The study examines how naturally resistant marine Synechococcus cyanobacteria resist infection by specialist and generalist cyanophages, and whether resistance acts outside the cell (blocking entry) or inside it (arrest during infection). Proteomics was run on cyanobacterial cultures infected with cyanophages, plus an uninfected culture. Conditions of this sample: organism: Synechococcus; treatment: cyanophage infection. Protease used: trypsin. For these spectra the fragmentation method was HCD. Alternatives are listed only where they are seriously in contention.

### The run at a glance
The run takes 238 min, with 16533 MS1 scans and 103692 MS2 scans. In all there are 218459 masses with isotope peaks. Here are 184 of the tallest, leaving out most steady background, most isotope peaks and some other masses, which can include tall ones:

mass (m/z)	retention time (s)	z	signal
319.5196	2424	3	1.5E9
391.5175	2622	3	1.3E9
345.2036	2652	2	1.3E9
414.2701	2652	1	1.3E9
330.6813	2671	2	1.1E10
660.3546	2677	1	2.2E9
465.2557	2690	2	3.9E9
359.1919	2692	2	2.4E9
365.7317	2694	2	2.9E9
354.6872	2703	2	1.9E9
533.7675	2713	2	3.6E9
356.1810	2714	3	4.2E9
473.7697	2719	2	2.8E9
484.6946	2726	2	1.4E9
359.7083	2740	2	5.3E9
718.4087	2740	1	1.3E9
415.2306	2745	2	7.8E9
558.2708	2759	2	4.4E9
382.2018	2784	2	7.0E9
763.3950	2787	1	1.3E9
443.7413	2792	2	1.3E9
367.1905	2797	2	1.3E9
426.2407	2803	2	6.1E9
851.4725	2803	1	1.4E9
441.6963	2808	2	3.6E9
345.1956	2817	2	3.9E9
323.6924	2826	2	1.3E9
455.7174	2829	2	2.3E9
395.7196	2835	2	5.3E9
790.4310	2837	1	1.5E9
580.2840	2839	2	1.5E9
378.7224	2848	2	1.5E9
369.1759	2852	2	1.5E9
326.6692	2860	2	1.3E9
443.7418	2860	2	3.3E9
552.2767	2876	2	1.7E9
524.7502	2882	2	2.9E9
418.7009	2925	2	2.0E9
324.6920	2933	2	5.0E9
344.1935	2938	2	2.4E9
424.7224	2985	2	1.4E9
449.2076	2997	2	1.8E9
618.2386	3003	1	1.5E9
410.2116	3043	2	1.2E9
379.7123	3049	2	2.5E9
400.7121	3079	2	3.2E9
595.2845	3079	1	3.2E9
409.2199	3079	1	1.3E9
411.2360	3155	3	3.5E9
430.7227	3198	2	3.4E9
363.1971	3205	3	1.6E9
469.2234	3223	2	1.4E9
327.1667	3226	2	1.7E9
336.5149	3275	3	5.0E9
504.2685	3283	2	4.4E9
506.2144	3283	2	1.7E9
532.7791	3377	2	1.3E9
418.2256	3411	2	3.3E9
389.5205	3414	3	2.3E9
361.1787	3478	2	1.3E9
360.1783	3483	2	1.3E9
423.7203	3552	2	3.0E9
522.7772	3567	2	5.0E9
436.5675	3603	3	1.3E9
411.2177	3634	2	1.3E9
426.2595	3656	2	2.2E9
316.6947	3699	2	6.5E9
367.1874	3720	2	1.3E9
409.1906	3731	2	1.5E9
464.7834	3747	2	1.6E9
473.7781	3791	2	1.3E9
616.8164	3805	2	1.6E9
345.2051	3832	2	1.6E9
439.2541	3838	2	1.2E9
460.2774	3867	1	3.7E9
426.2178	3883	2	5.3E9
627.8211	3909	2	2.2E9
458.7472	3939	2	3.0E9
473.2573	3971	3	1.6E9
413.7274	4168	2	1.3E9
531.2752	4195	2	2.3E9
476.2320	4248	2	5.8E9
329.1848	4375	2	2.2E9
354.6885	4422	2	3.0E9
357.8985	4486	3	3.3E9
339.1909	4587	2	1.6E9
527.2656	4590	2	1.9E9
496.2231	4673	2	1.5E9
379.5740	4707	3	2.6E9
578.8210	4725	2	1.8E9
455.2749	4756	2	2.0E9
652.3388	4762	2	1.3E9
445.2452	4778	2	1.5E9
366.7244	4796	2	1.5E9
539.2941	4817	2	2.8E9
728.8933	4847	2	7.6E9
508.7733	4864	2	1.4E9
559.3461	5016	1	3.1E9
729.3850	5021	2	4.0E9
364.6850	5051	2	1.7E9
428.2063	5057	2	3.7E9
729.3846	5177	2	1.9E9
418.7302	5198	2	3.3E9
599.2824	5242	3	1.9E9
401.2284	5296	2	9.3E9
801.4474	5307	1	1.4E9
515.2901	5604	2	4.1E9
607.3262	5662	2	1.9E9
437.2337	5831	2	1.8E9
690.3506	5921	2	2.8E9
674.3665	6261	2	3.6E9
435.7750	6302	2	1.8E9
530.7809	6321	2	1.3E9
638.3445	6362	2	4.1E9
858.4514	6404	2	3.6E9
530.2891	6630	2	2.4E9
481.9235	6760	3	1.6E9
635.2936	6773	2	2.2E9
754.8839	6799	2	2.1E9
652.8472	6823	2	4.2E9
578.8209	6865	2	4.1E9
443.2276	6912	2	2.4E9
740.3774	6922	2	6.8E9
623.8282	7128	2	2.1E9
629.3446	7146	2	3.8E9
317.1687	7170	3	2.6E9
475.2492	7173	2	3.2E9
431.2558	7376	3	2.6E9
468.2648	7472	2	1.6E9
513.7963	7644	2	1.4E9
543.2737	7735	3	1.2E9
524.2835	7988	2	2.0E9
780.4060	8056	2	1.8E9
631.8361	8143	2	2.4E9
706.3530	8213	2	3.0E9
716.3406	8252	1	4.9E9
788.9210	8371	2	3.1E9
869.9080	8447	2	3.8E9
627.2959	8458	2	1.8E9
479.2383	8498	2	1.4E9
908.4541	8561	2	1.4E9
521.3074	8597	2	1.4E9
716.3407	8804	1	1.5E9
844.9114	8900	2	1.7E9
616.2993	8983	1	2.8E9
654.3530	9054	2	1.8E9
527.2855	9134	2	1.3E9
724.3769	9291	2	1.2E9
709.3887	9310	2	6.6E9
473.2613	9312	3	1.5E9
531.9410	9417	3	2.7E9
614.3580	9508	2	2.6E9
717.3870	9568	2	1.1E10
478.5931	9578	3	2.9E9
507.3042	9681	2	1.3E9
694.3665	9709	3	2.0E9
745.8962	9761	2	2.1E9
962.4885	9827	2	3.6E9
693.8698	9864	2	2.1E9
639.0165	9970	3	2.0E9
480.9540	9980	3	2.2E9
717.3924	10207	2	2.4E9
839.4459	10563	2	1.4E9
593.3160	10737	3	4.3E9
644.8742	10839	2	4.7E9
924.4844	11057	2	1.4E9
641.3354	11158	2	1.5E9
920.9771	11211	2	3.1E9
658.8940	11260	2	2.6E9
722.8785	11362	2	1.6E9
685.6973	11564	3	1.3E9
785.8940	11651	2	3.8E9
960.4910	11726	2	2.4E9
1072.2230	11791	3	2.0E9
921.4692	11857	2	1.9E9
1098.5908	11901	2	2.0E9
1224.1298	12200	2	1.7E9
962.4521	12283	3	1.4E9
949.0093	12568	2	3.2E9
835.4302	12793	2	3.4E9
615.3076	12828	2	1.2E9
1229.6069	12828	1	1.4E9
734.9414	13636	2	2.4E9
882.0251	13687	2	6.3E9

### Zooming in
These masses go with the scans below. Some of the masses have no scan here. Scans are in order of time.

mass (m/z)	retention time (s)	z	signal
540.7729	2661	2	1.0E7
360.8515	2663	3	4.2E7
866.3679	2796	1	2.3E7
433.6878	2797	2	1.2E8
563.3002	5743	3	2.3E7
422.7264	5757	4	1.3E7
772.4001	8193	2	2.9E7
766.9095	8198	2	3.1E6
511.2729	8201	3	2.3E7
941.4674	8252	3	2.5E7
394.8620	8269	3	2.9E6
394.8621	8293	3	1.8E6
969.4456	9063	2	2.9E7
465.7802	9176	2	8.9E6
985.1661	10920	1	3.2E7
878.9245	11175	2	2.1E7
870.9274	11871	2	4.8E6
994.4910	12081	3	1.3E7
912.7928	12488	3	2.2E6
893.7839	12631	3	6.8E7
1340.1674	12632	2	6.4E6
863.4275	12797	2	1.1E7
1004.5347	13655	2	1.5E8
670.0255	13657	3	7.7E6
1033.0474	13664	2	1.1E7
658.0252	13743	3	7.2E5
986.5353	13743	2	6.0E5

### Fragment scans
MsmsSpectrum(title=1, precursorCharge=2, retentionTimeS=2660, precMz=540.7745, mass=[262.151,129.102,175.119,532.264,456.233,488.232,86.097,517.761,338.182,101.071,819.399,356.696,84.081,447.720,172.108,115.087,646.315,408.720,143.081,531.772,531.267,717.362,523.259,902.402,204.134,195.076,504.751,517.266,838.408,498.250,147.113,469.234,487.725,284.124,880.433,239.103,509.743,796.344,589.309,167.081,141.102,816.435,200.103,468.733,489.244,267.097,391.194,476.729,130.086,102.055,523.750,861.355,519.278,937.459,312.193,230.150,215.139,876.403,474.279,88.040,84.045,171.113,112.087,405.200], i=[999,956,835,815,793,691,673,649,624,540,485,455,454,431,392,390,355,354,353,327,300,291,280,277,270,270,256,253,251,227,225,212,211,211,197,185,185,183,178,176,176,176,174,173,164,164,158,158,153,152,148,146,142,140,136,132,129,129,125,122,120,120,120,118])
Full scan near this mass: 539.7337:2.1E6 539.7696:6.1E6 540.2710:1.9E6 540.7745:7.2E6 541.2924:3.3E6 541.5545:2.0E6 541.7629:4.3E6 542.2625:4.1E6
Putative peptide: KRFEEESR (confidence 99%)
Fragment ions: y1 +R 175.119, y2 +S 262.151, y3 +E 391.194, y6 +FEE 796.344, y7^2 +R 476.729, b6 819.399, precursor-18^2 531.772, precursor-17^2 532.264, immonium E-18 84.045, immonium K-17 84.081, immonium E 102.055, immonium R-17 112.087

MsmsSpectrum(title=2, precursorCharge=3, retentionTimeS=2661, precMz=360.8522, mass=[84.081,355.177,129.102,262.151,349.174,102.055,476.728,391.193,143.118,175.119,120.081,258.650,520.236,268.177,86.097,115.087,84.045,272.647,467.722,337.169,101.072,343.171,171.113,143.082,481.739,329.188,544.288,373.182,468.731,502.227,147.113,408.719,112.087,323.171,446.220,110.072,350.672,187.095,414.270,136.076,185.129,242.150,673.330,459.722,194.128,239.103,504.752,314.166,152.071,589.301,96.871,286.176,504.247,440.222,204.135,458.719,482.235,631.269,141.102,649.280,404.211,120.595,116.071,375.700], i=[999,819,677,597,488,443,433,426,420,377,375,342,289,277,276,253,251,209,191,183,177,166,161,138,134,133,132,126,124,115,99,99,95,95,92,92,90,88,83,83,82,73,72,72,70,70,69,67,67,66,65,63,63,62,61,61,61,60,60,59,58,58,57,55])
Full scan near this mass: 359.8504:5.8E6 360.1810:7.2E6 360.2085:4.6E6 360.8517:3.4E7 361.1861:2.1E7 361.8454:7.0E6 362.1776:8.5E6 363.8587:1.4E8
The same neutral mass as scan 1, in a different charge state and at about the same time. Shared peaks include that scan's y1, y2, y3 and y7^2.
Putative peptide: KRFEEESR (confidence 99%)
Fragment ions: y1 +R 175.119, y2 +S 262.151, y3 +E 391.193, y4 +E 520.236, y5 +E 649.280, y7^2 +RF 476.728, y3-18 373.182, y3-18^2 187.095, y4-18 502.227, y5-18 631.269, y7-18^2 467.722, b2-17 268.177, b4-17 544.288, b4-17^2 272.647, b5-17 673.330, b5-17^2 337.169, precursor-17^3 355.177, immonium E-18 84.045, immonium K-17 84.081, immonium E 102.055, immonium R-17 112.087, immonium F 120.081

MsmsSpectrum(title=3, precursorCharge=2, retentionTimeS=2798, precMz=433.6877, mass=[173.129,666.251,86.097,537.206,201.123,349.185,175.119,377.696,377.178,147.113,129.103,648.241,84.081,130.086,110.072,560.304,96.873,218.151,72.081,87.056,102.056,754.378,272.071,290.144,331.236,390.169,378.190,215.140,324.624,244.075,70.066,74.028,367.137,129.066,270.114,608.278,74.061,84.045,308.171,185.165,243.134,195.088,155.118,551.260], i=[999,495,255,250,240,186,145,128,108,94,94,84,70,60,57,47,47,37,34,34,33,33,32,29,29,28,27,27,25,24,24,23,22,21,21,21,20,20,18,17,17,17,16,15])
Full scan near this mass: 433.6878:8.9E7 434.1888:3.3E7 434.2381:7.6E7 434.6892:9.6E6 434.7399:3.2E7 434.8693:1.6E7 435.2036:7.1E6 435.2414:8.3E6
Putative peptide: SLEC(cam)SDR (confidence 99%)
Fragment ions: y1 +R 175.119, y2 +D 290.144, y3 +S 377.178, y4 +C(cam) 537.206, y5 +E 666.251, y6^2 +L 390.169, b2 +SL 201.123, y5-18 648.241, y5-18^2 324.624, a2 173.129, int LE-28 215.140, int LE 243.134, immonium E-18 84.045, immonium L/I 86.097, immonium E 102.056

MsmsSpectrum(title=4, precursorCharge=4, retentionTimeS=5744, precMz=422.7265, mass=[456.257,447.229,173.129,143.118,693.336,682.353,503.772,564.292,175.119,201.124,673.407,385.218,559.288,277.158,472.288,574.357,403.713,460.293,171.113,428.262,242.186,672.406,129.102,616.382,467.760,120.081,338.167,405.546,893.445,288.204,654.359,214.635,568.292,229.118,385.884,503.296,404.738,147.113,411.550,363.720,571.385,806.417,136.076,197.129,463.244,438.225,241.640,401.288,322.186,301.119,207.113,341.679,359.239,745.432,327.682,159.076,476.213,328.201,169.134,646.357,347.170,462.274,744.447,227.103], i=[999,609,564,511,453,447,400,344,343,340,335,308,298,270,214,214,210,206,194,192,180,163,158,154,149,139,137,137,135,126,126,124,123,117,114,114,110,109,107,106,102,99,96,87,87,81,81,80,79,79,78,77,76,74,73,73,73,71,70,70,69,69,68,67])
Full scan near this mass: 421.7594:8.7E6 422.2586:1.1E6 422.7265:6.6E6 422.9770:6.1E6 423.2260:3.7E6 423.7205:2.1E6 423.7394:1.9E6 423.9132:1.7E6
Putative peptide: LRDAPELSLETC(cam)KR (confidence 99%)
Fragment ions: y1 +R 175.119, y3 +C(cam)K 463.244, y4 +T 564.292, y5 +E 693.336, y5^2 347.170, y6 +L 806.417, y6^2 403.713, y7 +S 893.445, y7^2 447.229, y8^2 +L 503.772, y9^2 +E 568.292, y10^3 +P 411.550, b3 +LRD 385.218, b4 +A 456.257, b5^2 +P 277.158, b6 +E 682.353, b6^2 341.679, y5-18^2 338.167, y7-18^2 438.225, y9-18^2 559.288, a4 428.262, a6 654.359, int LS-28 173.129, int LS 201.124, int PE 227.103

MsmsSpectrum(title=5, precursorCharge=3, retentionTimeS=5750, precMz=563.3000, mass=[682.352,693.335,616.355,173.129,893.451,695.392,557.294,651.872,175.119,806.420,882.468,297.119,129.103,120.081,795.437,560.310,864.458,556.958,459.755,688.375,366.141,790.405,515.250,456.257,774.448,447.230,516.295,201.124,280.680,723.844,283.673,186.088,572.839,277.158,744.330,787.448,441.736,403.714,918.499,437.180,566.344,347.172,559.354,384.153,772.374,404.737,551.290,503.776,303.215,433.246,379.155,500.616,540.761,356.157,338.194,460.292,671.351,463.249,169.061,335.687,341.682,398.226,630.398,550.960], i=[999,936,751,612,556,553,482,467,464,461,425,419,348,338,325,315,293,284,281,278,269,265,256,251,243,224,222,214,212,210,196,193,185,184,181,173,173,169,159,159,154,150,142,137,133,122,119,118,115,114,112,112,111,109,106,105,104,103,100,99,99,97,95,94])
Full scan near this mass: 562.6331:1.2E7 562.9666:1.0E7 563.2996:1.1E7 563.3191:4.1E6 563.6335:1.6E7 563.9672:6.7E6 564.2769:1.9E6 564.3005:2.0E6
The same neutral mass as scan 4, at another charge and at about the same time. Shared peaks include scan 4's y3, y5, y5^2, y6, y6^2, y7, y7^2 and y8^2.
Putative peptide: LRDAPELSLETC(cam)KR (confidence 99%)
Fragment ions: y1 +R 175.119, y2 +K 303.215, y3 +C(cam) 463.249, y5 +ET 693.335, y5^2 347.172, y6 +L 806.420, y6^2 403.714, y7 +S 893.451, y7^2 447.230, y8^2 +L 503.776, b4 456.257, b5^2 +P 277.158, b6 +E 682.352, b6^2 341.682, b7 +L 795.437, b7^2 398.226, b8 +S 882.468, b8^2 441.736, b8-18 864.458, precursor-18^3 557.294, int LS-28 173.129, int LS 201.124

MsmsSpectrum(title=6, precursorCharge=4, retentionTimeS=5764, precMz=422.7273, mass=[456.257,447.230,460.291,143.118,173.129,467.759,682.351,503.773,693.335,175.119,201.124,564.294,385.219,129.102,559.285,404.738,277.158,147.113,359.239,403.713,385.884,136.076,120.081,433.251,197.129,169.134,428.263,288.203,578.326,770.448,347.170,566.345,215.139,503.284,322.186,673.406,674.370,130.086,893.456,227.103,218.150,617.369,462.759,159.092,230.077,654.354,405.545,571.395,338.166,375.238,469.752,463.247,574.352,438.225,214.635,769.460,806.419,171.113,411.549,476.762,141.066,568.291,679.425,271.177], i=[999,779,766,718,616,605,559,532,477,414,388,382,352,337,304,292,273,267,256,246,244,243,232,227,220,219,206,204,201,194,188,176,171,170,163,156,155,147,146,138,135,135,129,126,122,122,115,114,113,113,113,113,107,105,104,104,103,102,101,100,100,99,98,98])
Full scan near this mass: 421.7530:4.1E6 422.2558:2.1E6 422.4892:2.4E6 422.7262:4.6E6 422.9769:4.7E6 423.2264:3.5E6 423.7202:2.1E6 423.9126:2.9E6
Same neutral mass as scan 5, in a different charge state and at about the same time. The peaks in common include scan 5's y3, y5, y5^2, y6, y6^2, y7, y7^2 and y8^2.
Putative peptide: LRDAPELSLETC(cam)KR (confidence 99%)
Fragment ions: y1 +R 175.119, y3 +C(cam)K 463.247, y4 +T 564.294, y5 +E 693.335, y5^2 347.170, y6 +L 806.419, y6^2 403.713, y7 +S 893.456, y7^2 447.230, y8^2 +L 503.773, y9^2 +E 568.291, y10^3 +P 411.549, b3 +LRD 385.219, b4 +A 456.257, b5^2 +P 277.158, b6 +E 682.351, y5-18^2 338.166, y7-18^2 438.225, y9-18^2 559.285, a4 428.263, a6 654.354

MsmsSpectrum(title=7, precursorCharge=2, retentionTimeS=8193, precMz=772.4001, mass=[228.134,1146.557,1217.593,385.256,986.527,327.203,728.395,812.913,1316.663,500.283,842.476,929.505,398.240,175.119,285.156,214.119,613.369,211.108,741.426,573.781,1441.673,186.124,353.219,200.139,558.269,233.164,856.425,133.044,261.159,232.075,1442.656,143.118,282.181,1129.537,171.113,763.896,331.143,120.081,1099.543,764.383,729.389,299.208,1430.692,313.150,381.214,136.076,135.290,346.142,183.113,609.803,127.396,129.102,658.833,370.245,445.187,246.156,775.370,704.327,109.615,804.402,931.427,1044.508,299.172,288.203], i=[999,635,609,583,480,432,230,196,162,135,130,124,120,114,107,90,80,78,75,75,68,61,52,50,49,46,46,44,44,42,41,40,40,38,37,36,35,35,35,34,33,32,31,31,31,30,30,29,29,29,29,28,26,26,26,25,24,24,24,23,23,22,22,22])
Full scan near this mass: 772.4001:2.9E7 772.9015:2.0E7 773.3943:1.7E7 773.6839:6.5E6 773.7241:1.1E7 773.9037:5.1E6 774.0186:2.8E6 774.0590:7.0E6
Putative peptide: INVAC(cam)GSTQLDPLR (confidence 99%)
Fragment ions: y1 +R 175.119, y2 +L 288.203, y3 +P 385.256, y4 +D 500.283, y5 +L 613.369, y6 +Q 741.426, y7 +T 842.476, y8 +S 929.505, y9 +G 986.527, y10 +C(cam) 1146.557, y10^2 573.781, y11 +A 1217.593, y12 +V 1316.663, y12^2 658.833, b2 +IN 228.134, b3 +V 327.203, b4 +A 398.240, b5 +C(cam) 558.269, b9 931.427, b10 +L 1044.508, y10-17 1129.537, b2-17 211.108, b4-17 381.214, a2 200.139, a3 299.208, a4 370.245, int VA-28 143.118, int VA 171.113, int NV-28 186.124, int NV 214.119, int AC(cam) 232.075, int NVA 285.156, int VAC(cam) 331.143, int NVAC(cam) 445.187, immonium C(cam) 133.044

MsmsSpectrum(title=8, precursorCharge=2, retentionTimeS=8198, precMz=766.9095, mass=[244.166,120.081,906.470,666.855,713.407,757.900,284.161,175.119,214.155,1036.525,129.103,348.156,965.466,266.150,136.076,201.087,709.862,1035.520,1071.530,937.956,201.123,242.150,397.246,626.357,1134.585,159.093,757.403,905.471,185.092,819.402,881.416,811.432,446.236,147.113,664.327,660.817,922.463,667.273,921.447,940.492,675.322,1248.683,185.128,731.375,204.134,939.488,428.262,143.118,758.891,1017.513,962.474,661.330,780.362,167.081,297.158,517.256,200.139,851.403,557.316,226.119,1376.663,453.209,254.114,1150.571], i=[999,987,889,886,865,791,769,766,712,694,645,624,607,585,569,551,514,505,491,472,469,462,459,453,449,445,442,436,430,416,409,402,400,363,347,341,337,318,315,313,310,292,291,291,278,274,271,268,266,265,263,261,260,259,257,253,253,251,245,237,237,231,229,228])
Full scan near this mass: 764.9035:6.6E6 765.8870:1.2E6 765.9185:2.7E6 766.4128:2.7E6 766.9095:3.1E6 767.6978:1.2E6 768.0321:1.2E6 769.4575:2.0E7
Putative peptide: LPQAFFDERPVGR selected as M+1 (confidence 85%) or something else (confidence 15%)
Fragment ions: y1 +R 175.119, y4 +PVG 428.262, y6 +ER 713.407, y11^2 661.330, y12^2 +P 709.862, b7 819.402, precursor-18^2 757.403, precursor-17^2 757.900, immonium F 120.081

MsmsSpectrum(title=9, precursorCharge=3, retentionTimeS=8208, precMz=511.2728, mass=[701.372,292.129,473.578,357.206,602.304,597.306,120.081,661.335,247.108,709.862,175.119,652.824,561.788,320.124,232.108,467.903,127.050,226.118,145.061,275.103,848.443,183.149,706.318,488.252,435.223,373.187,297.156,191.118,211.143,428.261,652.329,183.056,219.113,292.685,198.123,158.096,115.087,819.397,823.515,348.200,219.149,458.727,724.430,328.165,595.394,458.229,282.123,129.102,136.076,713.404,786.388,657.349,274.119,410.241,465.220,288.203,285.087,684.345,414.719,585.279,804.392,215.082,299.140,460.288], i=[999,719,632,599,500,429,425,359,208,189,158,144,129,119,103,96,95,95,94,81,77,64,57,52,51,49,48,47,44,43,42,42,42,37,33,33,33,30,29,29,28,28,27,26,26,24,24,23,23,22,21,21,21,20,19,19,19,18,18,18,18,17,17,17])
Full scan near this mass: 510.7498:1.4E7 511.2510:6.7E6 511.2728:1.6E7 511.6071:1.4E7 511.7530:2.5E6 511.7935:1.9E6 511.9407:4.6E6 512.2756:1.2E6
Putative peptide: LPQAFFDERPVGR (confidence 99%)
Fragment ions: y1 +R 175.119, y4 +PVG 428.261, y5^2 +R 292.685, y6 +E 713.404, y6^2 357.206, y7^2 +D 414.719, y8^2 +F 488.252, y9^2 +F 561.788, y10^2 +A 597.306, y11^2 +Q 661.335, y12^2 +P 709.862, y12^3 473.578, b2 +LP 211.143, b4 +QA 410.241, b7 +FFD 819.397, y6-18^2 348.200, y11-18^2 652.329, y11-17^2 652.824, a2 183.149, int PQA 297.156, int PQAFFD 706.318, immonium F 120.081

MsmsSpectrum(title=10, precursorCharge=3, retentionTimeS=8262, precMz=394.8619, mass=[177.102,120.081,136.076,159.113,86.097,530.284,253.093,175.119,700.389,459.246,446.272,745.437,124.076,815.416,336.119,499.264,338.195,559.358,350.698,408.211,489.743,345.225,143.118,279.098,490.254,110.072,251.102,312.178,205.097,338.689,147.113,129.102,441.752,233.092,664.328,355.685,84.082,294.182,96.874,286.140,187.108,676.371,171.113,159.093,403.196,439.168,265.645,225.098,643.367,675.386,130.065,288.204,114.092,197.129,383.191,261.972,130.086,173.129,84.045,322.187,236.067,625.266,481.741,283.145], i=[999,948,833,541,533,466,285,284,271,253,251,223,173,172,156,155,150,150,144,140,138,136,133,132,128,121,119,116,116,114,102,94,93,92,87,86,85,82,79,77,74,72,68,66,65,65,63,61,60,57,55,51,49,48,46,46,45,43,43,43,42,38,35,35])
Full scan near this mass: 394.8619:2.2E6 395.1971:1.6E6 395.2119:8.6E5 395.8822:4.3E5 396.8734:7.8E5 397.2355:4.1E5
Putative peptide: GFYDGLAFHR (confidence 99%)
Fragment ions: y1 +R 175.119, y2 +H 312.178, y3 +F 459.246, y4 +A 530.284, y4^2 265.645, y5 +L 643.367, y5^2 322.187, y6 +G 700.389, y6^2 350.698, y7 +D 815.416, y7^2 408.211, y8^2 +Y 489.743, b2 +GF 205.097, a2 177.102, int GL-28 143.118, int GL 171.113, int YD-28 251.102, int YD 279.098, int DGL 286.140, int YDG 336.119, immonium L/I 86.097, immonium H 110.072, immonium F 120.081, immonium Y 136.076

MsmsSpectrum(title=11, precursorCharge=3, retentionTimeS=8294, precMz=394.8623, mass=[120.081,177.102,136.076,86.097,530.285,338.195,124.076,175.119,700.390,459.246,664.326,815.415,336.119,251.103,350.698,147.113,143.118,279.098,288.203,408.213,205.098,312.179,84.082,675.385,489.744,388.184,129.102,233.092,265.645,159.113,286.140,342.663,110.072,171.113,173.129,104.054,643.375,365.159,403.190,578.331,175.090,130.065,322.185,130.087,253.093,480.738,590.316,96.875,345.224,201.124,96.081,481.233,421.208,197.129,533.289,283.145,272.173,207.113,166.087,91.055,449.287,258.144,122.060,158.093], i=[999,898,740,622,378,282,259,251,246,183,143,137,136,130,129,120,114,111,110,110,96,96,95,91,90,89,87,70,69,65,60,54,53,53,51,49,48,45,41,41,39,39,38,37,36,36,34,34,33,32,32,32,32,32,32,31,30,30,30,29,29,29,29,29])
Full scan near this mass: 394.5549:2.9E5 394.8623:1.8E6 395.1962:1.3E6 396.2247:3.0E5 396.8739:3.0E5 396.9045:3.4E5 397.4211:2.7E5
The same precursor as scan 10. Shared peaks include that scan's y4^2, y5, y5^2, y6, y6^2, y7, y7^2 and y8^2.
Putative peptide: GFYDGLAFHR (confidence 99%)
Fragment ions: y1 +R 175.119, y2 +H 312.179, y3 +F 459.246, y4 +A 530.285, y4^2 265.645, y5 +L 643.375, y5^2 322.185, y6 +G 700.390, y6^2 350.698, y7 +D 815.415, y7^2 408.213, y8^2 +Y 489.744, b2 +GF 205.098, y1-17 158.093, y8-18^2 480.738, y8-17^2 481.233, a2 177.102, int GL-28 143.118, int GL 171.113, int YD-28 251.103, int YD 279.098, int DGL 286.140, int YDG 336.119, immonium L/I 86.097, immonium H 110.072, immonium F 120.081, immonium Y 136.076

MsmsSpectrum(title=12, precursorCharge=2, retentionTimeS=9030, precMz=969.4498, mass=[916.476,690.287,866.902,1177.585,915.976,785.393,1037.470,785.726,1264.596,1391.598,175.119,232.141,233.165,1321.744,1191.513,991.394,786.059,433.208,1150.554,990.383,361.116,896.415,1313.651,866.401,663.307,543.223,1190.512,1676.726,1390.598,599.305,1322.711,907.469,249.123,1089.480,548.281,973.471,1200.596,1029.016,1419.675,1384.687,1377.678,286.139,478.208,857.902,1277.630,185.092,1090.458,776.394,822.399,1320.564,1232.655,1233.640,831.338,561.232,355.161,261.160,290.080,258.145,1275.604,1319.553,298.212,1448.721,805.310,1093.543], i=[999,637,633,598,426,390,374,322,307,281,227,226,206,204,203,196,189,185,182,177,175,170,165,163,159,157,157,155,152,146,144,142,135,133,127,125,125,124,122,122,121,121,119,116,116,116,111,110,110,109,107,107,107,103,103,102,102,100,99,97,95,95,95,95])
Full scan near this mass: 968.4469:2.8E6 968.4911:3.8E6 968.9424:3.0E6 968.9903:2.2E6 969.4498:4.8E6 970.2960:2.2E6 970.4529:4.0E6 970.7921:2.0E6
Putative peptide: SIC(cam)EALNINM(ox)IDSTGGAR (confidence 90%)
Fragment ions: y1 +R 175.119, y6 548.281, y7 +D 663.307, y8 +I 776.394, y10 +NM(ox) 1037.470, y11 +I 1150.554, y12 +N 1264.596, y13 +L 1377.678, y14 +A 1448.721, b5 561.232, b11 1275.604, y10-64 973.471, y12-64 1200.596, b5-18 543.223

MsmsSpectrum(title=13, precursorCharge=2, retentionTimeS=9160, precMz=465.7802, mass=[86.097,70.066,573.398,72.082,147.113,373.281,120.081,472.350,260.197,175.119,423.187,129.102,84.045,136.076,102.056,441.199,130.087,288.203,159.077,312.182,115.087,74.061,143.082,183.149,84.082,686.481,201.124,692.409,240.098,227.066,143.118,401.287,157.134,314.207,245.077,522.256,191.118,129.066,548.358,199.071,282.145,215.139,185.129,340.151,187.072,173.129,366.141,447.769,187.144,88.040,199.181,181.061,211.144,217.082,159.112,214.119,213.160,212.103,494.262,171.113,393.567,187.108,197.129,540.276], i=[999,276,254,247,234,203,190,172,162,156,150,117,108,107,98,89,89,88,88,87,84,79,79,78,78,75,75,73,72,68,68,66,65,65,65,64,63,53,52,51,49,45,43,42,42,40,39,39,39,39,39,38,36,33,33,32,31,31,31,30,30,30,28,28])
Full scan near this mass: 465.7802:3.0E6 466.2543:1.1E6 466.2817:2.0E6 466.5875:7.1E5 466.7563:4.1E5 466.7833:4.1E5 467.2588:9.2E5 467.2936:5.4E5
Putative peptide: EDLTVLLK (confidence 99%)
Fragment ions: y1 +K 147.113, y2 +L 260.197, y3 +L 373.281, y4 +V 472.350, y5 +T 573.398, y6 +L 686.481, b2 +ED 245.077, y1-18 129.102, y1-17 130.087, b2-18 227.066, b3-18 340.151, b4-18 441.199, a1 102.056, a2 217.082, int TV-28 173.129, int LT-28 187.144, int LT-18 197.129, int TV 201.124, int VL 213.160, int LT 215.139, int LTV 314.207, immonium V 72.082, immonium T 74.061, immonium E-18 84.045, immonium K-17 84.082, immonium L/I 86.097, immonium D 88.040

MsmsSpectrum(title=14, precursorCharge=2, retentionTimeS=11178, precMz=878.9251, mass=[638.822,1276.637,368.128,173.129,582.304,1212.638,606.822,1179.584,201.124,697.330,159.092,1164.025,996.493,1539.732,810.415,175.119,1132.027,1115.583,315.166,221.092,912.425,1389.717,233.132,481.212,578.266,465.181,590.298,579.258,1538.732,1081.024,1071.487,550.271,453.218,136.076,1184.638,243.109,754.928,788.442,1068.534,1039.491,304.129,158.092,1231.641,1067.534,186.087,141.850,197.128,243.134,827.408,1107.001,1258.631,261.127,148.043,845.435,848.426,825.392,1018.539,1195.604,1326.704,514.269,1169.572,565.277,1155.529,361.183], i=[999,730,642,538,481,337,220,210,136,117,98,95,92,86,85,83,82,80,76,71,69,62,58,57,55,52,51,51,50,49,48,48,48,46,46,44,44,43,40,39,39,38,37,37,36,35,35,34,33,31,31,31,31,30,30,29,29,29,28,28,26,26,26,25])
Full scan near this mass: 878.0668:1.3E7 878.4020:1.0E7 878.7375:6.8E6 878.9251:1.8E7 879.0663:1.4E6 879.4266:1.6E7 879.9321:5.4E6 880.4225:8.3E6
Putative peptide: GYM(ox)LPPGLSFVAM(ox)GER (confidence 99%)
Fragment ions: y1 +R 175.119, y3 +GE 361.183, y5 +AM(ox) 579.258, y7 +FV 825.392, y8 +S 912.425, y11 +PGL 1179.584, y11^2 590.298, y12 +P 1276.637, y12^2 638.822, y13 +L 1389.717, b2 +GY 221.092, b3 +M(ox) 368.128, b4 +L 481.212, b5 +P 578.266, y1-17 158.092, y8-64 848.426, y10-64 1018.539, y11-64 1115.583, y12-64 1212.638, y12-18 1258.631, y12-64^2 606.822, b3-64 304.129, b5-64 514.269, b8-18 827.408, a4 453.218, a5 550.271, int LS-28 173.129, int LS 201.124, int M(ox)L-28 233.132, int M(ox)L 261.127, immonium Y 136.076

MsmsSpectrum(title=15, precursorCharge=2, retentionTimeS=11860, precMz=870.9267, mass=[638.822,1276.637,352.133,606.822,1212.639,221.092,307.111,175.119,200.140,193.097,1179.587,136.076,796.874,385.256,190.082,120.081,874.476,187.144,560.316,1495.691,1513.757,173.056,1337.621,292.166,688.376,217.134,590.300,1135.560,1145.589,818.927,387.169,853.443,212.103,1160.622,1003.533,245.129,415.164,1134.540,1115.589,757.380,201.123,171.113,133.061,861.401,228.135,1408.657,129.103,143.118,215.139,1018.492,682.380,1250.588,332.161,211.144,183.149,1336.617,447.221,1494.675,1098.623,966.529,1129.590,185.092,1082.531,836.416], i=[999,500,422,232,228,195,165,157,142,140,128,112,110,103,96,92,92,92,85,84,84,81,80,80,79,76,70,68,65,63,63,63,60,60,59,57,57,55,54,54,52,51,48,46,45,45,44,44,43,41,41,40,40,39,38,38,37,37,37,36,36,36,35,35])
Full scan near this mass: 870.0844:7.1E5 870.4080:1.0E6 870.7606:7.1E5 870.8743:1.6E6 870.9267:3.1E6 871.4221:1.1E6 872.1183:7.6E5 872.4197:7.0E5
Relative to scan 14, the neutral mass is about 16.00 Da lighter. The peaks in common include scan 14's b2, y1, y11, y11^2, y12 and y12^2. Moved by the same mass: scan 14's b3 to 352.133.
Putative peptide: GYMLPPGLSFVAM(ox)GER (confidence 90%)
Fragment ions: y1 +R 175.119, y10 1082.531, y11 +P 1179.587, y11^2 590.300, y12 +P 1276.637, y12^2 638.822, b2 +GY 221.092, b3 +M 352.133, y11-64 1115.589, y12-64 1212.639, y12-64^2 606.822, a2 193.097, int GL-28 143.118, int GL 171.113, int LP-28 183.149, int LS 201.123, int LP 211.144, immonium F 120.081, immonium Y 136.076

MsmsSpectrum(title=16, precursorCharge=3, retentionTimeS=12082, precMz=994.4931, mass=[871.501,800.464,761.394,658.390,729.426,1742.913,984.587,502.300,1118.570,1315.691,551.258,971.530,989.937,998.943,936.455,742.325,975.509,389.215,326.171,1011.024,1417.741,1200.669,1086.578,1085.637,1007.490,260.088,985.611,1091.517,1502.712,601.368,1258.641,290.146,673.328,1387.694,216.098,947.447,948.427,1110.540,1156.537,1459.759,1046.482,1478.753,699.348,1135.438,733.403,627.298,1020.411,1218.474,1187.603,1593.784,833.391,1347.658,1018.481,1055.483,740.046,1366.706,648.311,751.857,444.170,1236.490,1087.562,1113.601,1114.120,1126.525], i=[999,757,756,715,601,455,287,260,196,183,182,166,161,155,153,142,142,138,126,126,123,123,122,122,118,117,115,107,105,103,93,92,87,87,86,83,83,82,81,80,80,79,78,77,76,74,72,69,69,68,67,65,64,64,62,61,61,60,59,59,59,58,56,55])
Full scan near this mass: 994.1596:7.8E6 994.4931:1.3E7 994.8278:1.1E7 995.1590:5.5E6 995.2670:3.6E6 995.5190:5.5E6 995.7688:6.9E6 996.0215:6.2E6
Putative peptide: LHGDQPLPIDTAEDYDDTLAAAGVIVDR selected as M+1 (confidence 99%)
Fragment ions: y2 +DR 290.146, y3 +V 389.215, y4 +I 502.300, y5 +V 601.368, y6 +G 658.390, y7 +A 729.426, y8 +A 800.464, y9 +A 871.501, y10 +L 984.587, y11 +T 1085.637, y12 +D 1200.669, y13 +D 1315.691, y14 +Y 1478.753, y15 +D 1593.784, y21^2 1110.540, b5 551.258, b6 +P 648.311, b7 +L 761.394, b9 +PI 971.530, b11 +DT 1187.603, b12 +A 1258.641, b13 +E 1387.694, b14 +D 1502.712, b14^2 751.857, b15^2 +Y 833.391, b17^2 +DD 948.427, b18^2 +T 998.943, b19^2 +L 1055.483, b21^2 +AA 1126.525, b18-18^2 989.937, b19-18^2 1046.482, a7 733.403, int PID 326.171, int PIDTAE 627.298

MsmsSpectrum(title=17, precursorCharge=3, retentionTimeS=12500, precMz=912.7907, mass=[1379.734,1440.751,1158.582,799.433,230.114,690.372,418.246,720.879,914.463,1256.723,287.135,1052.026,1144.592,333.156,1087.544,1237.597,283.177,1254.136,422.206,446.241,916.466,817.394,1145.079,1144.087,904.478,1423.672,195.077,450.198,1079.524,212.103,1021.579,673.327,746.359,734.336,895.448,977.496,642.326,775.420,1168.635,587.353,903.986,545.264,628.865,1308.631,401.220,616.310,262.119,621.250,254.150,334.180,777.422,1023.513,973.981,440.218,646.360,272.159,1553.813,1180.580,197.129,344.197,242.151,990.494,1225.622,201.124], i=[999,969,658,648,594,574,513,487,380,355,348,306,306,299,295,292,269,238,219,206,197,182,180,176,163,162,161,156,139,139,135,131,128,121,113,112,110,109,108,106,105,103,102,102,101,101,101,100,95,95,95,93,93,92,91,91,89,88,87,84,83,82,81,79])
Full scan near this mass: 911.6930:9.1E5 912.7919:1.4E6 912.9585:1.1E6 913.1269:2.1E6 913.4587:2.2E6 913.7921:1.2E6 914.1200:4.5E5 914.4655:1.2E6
Putative peptide: TQGYLAGVDDYIPK(cam)PFDPDELVAR (confidence 75%) or something else (confidence 25%)
Fragment ions: y5 587.353, y7 +PD 799.433, y8 +D 914.463, y10 +PF 1158.582, y12 +PK(cam) 1440.751, y12^2 720.879, y13^2 +I 777.422, y15^2 +DY 916.466, y16^2 +D 973.981, y17^2 +V 1023.513, y18^2 +G 1052.026, y19^2 +A 1087.544, y20^2 +L 1144.087, y21^2 +Y 1225.622, y22^2 +G 1254.136, b2 +TQ 230.114, b3 +G 287.135, b4 +Y 450.198, b2-18 212.103, b6-18 616.310, b7-18 673.327, b22-17^2 1237.597, a4 422.206, int LAG 242.151, int PK(cam) 283.177, int GYL 334.180, int PK(cam)PFD 642.326, y20^2 M+1 1144.592

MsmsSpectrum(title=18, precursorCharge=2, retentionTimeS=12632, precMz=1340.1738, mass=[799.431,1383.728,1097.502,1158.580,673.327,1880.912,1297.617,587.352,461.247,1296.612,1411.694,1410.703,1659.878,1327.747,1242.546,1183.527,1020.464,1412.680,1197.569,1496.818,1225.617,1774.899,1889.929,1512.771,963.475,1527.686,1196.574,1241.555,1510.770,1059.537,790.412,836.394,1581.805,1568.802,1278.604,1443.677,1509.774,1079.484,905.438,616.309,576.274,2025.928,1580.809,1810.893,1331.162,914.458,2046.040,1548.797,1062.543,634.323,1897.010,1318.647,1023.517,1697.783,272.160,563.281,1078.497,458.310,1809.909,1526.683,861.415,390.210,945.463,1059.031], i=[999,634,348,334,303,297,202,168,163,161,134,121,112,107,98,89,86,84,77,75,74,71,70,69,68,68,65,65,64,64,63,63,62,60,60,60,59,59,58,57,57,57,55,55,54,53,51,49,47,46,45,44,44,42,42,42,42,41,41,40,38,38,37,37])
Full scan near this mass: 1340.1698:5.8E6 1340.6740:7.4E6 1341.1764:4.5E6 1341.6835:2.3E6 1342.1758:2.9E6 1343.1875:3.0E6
Putative peptide: TQGYLAGVDDYIPKPFDPDELVAR (confidence 99%)
Fragment ions: y4 458.310, y5 +E 587.352, y7 +PD 799.431, y8 +D 914.458, y10 +PF 1158.580, y12 +PK 1383.728, y13 +I 1496.818, y14 +Y 1659.878, y15 +D 1774.899, y16 +D 1889.929, y16^2 945.463, y18^2 +GV 1023.517, y19^2 +A 1059.031, y22^2 +GYL 1225.617, b5 563.281, b6 +A 634.323, b8 +GV 790.412, b9 +D 905.438, b10 +D 1020.464, b11 +Y 1183.527, b12 +I 1296.612, b17 1880.912, b6-18 616.309, b7-18 673.327, b12-18 1278.604, precursor-18^2 1331.162, y19^2 M+1 1059.537, b12 M+1 1297.617

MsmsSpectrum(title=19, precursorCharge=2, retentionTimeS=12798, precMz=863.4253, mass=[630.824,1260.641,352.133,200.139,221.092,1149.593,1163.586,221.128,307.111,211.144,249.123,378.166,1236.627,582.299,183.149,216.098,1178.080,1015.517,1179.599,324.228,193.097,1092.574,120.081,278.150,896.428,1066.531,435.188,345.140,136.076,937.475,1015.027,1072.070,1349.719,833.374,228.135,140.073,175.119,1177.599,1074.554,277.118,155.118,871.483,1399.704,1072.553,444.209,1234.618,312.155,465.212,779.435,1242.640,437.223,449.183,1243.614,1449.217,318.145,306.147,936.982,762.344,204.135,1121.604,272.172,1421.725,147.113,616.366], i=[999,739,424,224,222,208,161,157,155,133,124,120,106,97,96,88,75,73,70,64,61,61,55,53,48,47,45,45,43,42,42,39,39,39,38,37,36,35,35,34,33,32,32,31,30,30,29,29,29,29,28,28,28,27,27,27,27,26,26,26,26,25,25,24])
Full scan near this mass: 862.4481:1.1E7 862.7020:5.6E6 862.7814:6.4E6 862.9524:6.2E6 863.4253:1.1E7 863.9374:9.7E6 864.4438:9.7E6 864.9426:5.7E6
Putative peptide: GYMLPPGLSFVAMGER selected as M+1 (confidence 85%) or something else (confidence 15%)
Fragment ions: y1 +R 175.119, y8 896.428, y10 +GL 1066.531, y11 +P 1163.586, y11^2 582.299, y12 +P 1260.641, y12^2 630.824, b2 +GY 221.092, b3 +M 352.133, b4 +L 465.212, y12-18 1242.640, y12-17 1243.614, a2 193.097, a4 437.223, int LP-28 183.149, int LP 211.144, immonium F 120.081, immonium Y 136.076

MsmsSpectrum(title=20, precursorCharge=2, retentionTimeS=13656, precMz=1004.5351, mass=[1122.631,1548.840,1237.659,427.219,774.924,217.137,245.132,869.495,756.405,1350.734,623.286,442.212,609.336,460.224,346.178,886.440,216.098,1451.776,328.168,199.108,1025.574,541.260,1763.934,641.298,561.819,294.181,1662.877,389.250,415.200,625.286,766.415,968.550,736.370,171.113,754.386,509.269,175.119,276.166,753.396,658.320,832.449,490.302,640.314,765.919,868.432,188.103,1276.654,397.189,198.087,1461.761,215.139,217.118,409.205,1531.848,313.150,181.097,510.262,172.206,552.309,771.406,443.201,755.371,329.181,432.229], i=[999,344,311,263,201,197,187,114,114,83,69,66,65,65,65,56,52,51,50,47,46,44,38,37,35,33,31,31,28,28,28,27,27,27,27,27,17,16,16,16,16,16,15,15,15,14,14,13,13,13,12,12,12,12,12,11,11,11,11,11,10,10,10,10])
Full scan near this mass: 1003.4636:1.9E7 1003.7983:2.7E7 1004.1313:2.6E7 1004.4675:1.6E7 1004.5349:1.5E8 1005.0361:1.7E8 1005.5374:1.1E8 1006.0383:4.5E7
Putative peptide: MITNPTLDPGVIFGYLTR (confidence 99%)
Fragment ions: y1 +R 175.119, y2 +T 276.166, y3 +L 389.250, y4 +Y 552.309, y5 +G 609.336, y6 +F 756.405, y7 +I 869.495, y8 +V 968.550, y9 +G 1025.574, y10 +P 1122.631, y10^2 561.819, y11 +D 1237.659, y12 +L 1350.734, y13 +T 1451.776, y14 +P 1548.840, y14^2 774.924, y15 +N 1662.877, y16 +T 1763.934, b2 +MI 245.132, b3 +T 346.178, b4 +N 460.224, b6 +PT 658.320, b7 +L 771.406, b8 +D 886.440, y14-18^2 765.919, y14-17^2 766.415, b3-18 328.168, b4-18 442.212, b4-17 443.201, b6-18 640.314, b6-17 641.298, b7-18 753.396, b7-17 754.386, b8-18 868.432, a2 217.137, a4 432.229, int PT-28 171.113, int PT-18 181.097, int TN-28 188.103, int TN-18 198.087, int PT 199.108, int IT 215.139, int TN 216.098, int TNP 313.150, int ITN 329.181, int PTLD 427.219

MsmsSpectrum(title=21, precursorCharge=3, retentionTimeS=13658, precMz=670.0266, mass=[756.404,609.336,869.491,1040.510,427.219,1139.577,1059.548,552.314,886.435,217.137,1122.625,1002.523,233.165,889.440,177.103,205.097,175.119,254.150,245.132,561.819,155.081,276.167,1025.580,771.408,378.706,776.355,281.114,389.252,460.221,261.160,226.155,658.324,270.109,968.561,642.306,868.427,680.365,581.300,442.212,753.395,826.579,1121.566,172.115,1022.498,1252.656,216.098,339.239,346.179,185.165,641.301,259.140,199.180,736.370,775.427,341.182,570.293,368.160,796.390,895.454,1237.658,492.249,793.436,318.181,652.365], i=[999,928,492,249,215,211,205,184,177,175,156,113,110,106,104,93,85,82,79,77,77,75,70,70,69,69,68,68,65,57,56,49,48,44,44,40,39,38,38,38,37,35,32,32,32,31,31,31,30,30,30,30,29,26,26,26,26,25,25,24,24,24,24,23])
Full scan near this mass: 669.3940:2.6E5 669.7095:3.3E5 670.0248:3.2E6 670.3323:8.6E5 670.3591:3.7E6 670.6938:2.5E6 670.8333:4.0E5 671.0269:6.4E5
The same neutral mass as scan 20, at another charge and at about the same time. Recurring here: scan 20's y5, y6, y7, y8, y9, y10, y10^2 and y11.
Putative peptide: MITNPTLDPGVIFGYLTR (confidence 99%)
Fragment ions: y1 +R 175.119, y2 +T 276.167, y3 +L 389.252, y4 +Y 552.314, y5 +G 609.336, y6 +F 756.404, y6^2 378.706, y7 +I 869.491, y8 +V 968.561, y9 +G 1025.580, y10 +P 1122.625, y10^2 561.819, y11 +D 1237.658, b2 +MI 245.132, b3 +T 346.179, b4 +N 460.221, b6 +PT 658.324, b7 +L 771.408, b8 +D 886.435, b10 +PG 1040.510, b11 +V 1139.577, b12 +I 1252.656, y2-17 259.140, b4-18 442.212, b6-17 641.301, b7-18 753.395, b8-18 868.427, b10-18 1022.498, b11-18 1121.566, a2 217.137, a3 318.181, int PG 155.081, int FG-28 177.103, int FG 205.097, int TN 216.098, int IF-28 233.165, int PGV 254.150, int IF 261.160, int DPG 270.109, int FGY 368.160, int PTLD 427.219

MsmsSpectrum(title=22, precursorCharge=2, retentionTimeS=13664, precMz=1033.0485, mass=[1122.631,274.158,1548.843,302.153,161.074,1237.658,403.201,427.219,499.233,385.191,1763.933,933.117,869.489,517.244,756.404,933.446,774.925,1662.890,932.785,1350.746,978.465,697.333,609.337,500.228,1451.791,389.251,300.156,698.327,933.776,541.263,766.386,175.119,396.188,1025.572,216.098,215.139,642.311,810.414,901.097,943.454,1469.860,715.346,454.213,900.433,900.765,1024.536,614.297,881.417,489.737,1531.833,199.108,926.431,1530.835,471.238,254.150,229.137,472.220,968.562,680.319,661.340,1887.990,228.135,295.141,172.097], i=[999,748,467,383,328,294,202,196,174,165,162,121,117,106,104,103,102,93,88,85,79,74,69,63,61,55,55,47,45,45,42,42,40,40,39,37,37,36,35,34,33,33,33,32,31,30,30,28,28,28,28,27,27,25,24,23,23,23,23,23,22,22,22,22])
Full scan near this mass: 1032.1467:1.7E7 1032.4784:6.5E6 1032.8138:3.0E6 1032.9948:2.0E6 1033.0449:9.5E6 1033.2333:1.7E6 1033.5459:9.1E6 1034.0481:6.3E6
Relative to scan 21, this peptide measures about 57.02 Da heavier. The peaks in common include that scan's y3, y5, y6, y7, y8, y9, y10 and y11. Moved by the same mass: that scan's b2 to 302.153, b3 to 403.201, b4 to 517.244, b6 to 715.346, b8 to 943.454.
Putative peptide: (cam)-MITNPTLDPGVIFGYLTR (confidence 55%) or M(cam)ITNPTLDPGVIFGYLTR (confidence 15%) or something else (confidence 30%)
The site of the modification is ambiguous.
Fragment ions under the best match: y1 +R 175.119, y3 +LT 389.251, y5 +GY 609.337, y6 +F 756.404, y7 +I 869.489, y8 +V 968.562, y9 +G 1025.572, y10 +P 1122.631, y11 +D 1237.658, y12 +L 1350.746, y13 +T 1451.791, y14 +P 1548.843, y14^2 774.925, y15 +N 1662.890, y16 +T 1763.933, b2 +(cam)-MI 302.153, b3 +T 403.201, b4 +N 517.244, b5 +P 614.297, b6 +T 715.346, b8 +LD 943.454, y14-18 1530.835, b3-18 385.191, b4-18 499.233, b6-18 697.333, b7-18 810.414, b8-17 926.431, a1 161.074, a2 274.158, precursor-17^2 1024.536, int PT 199.108, int IT 215.139, int TN 216.098, int PGV 254.150, int PTLD 427.219, y14-18 M+1 1531.833

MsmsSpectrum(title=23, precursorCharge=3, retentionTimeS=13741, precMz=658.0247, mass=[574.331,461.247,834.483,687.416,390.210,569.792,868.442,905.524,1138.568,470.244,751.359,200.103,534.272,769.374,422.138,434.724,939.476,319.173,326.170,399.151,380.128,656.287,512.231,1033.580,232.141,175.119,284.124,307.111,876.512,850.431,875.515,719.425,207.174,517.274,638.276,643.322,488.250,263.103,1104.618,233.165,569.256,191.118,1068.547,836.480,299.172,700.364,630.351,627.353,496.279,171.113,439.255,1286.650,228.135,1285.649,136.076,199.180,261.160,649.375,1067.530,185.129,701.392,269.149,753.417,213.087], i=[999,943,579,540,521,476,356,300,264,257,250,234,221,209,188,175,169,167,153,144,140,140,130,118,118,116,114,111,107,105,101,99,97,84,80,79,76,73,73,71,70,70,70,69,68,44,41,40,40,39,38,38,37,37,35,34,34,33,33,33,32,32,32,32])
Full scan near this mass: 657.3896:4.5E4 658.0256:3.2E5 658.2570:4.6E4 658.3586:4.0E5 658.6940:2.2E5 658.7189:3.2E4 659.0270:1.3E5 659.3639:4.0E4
Putative peptide: DPADLGSIVAQAFLIAASGR (confidence 95%)
Fragment ions: y1 +R 175.119, y2 +G 232.141, y3 +S 319.173, y4 +A 390.210, y5 +A 461.247, y6 +I 574.331, y7 +L 687.416, y8 +F 834.483, y9 +A 905.524, y10 +Q 1033.580, y11 +A 1104.618, b2 +DP 213.087, b3 +A 284.124, b4 +D 399.151, b5 +L 512.231, b6 +G 569.256, b7 +S 656.287, b8 +I 769.374, b9 +V 868.442, b10 +A 939.476, b11 +Q 1067.530, b12 +A 1138.568, b13 +F 1285.649, b7-18 638.276, b8-18 751.359, b9-18 850.431, int LG 171.113, int IA 185.129, int AQ 200.103, int FL-28 233.165, int FL 261.160, int VAQ 299.172, b13 M+1 1286.650

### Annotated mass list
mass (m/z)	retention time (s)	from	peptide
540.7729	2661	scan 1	KRFEEESR
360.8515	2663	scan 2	KRFEEESR
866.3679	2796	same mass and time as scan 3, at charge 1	SLEC(cam)SDR
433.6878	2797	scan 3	SLEC(cam)SDR
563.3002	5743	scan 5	LRDAPELSLETC(cam)KR
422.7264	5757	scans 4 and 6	LRDAPELSLETC(cam)KR
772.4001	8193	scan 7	INVAC(cam)GSTQLDPLR
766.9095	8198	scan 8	LPQAFFDERPVGR selected as M+1
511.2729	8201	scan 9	LPQAFFDERPVGR
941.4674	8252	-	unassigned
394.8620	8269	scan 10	GFYDGLAFHR
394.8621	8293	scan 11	GFYDGLAFHR
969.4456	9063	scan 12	SIC(cam)EALNINM(ox)IDSTGGAR
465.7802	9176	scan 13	EDLTVLLK
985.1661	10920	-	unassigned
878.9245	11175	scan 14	GYM(ox)LPPGLSFVAM(ox)GER
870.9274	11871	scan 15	GYMLPPGLSFVAM(ox)GER
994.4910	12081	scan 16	LHGDQPLPIDTAEDYDDTLAAAGVIVDR selected as M+1
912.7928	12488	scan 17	TQGYLAGVDDYIPK(cam)PFDPDELVAR (uncertain)
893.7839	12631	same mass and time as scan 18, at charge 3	TQGYLAGVDDYIPKPFDPDELVAR
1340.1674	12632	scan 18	TQGYLAGVDDYIPKPFDPDELVAR
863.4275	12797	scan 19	GYMLPPGLSFVAMGER selected as M+1
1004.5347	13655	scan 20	MITNPTLDPGVIFGYLTR
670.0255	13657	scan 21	MITNPTLDPGVIFGYLTR
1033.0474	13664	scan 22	(cam)-MITNPTLDPGVIFGYLTR (uncertain)
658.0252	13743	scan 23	DPADLGSIVAQAFLIAASGR
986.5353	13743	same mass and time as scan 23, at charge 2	DPADLGSIVAQAFLIAASGR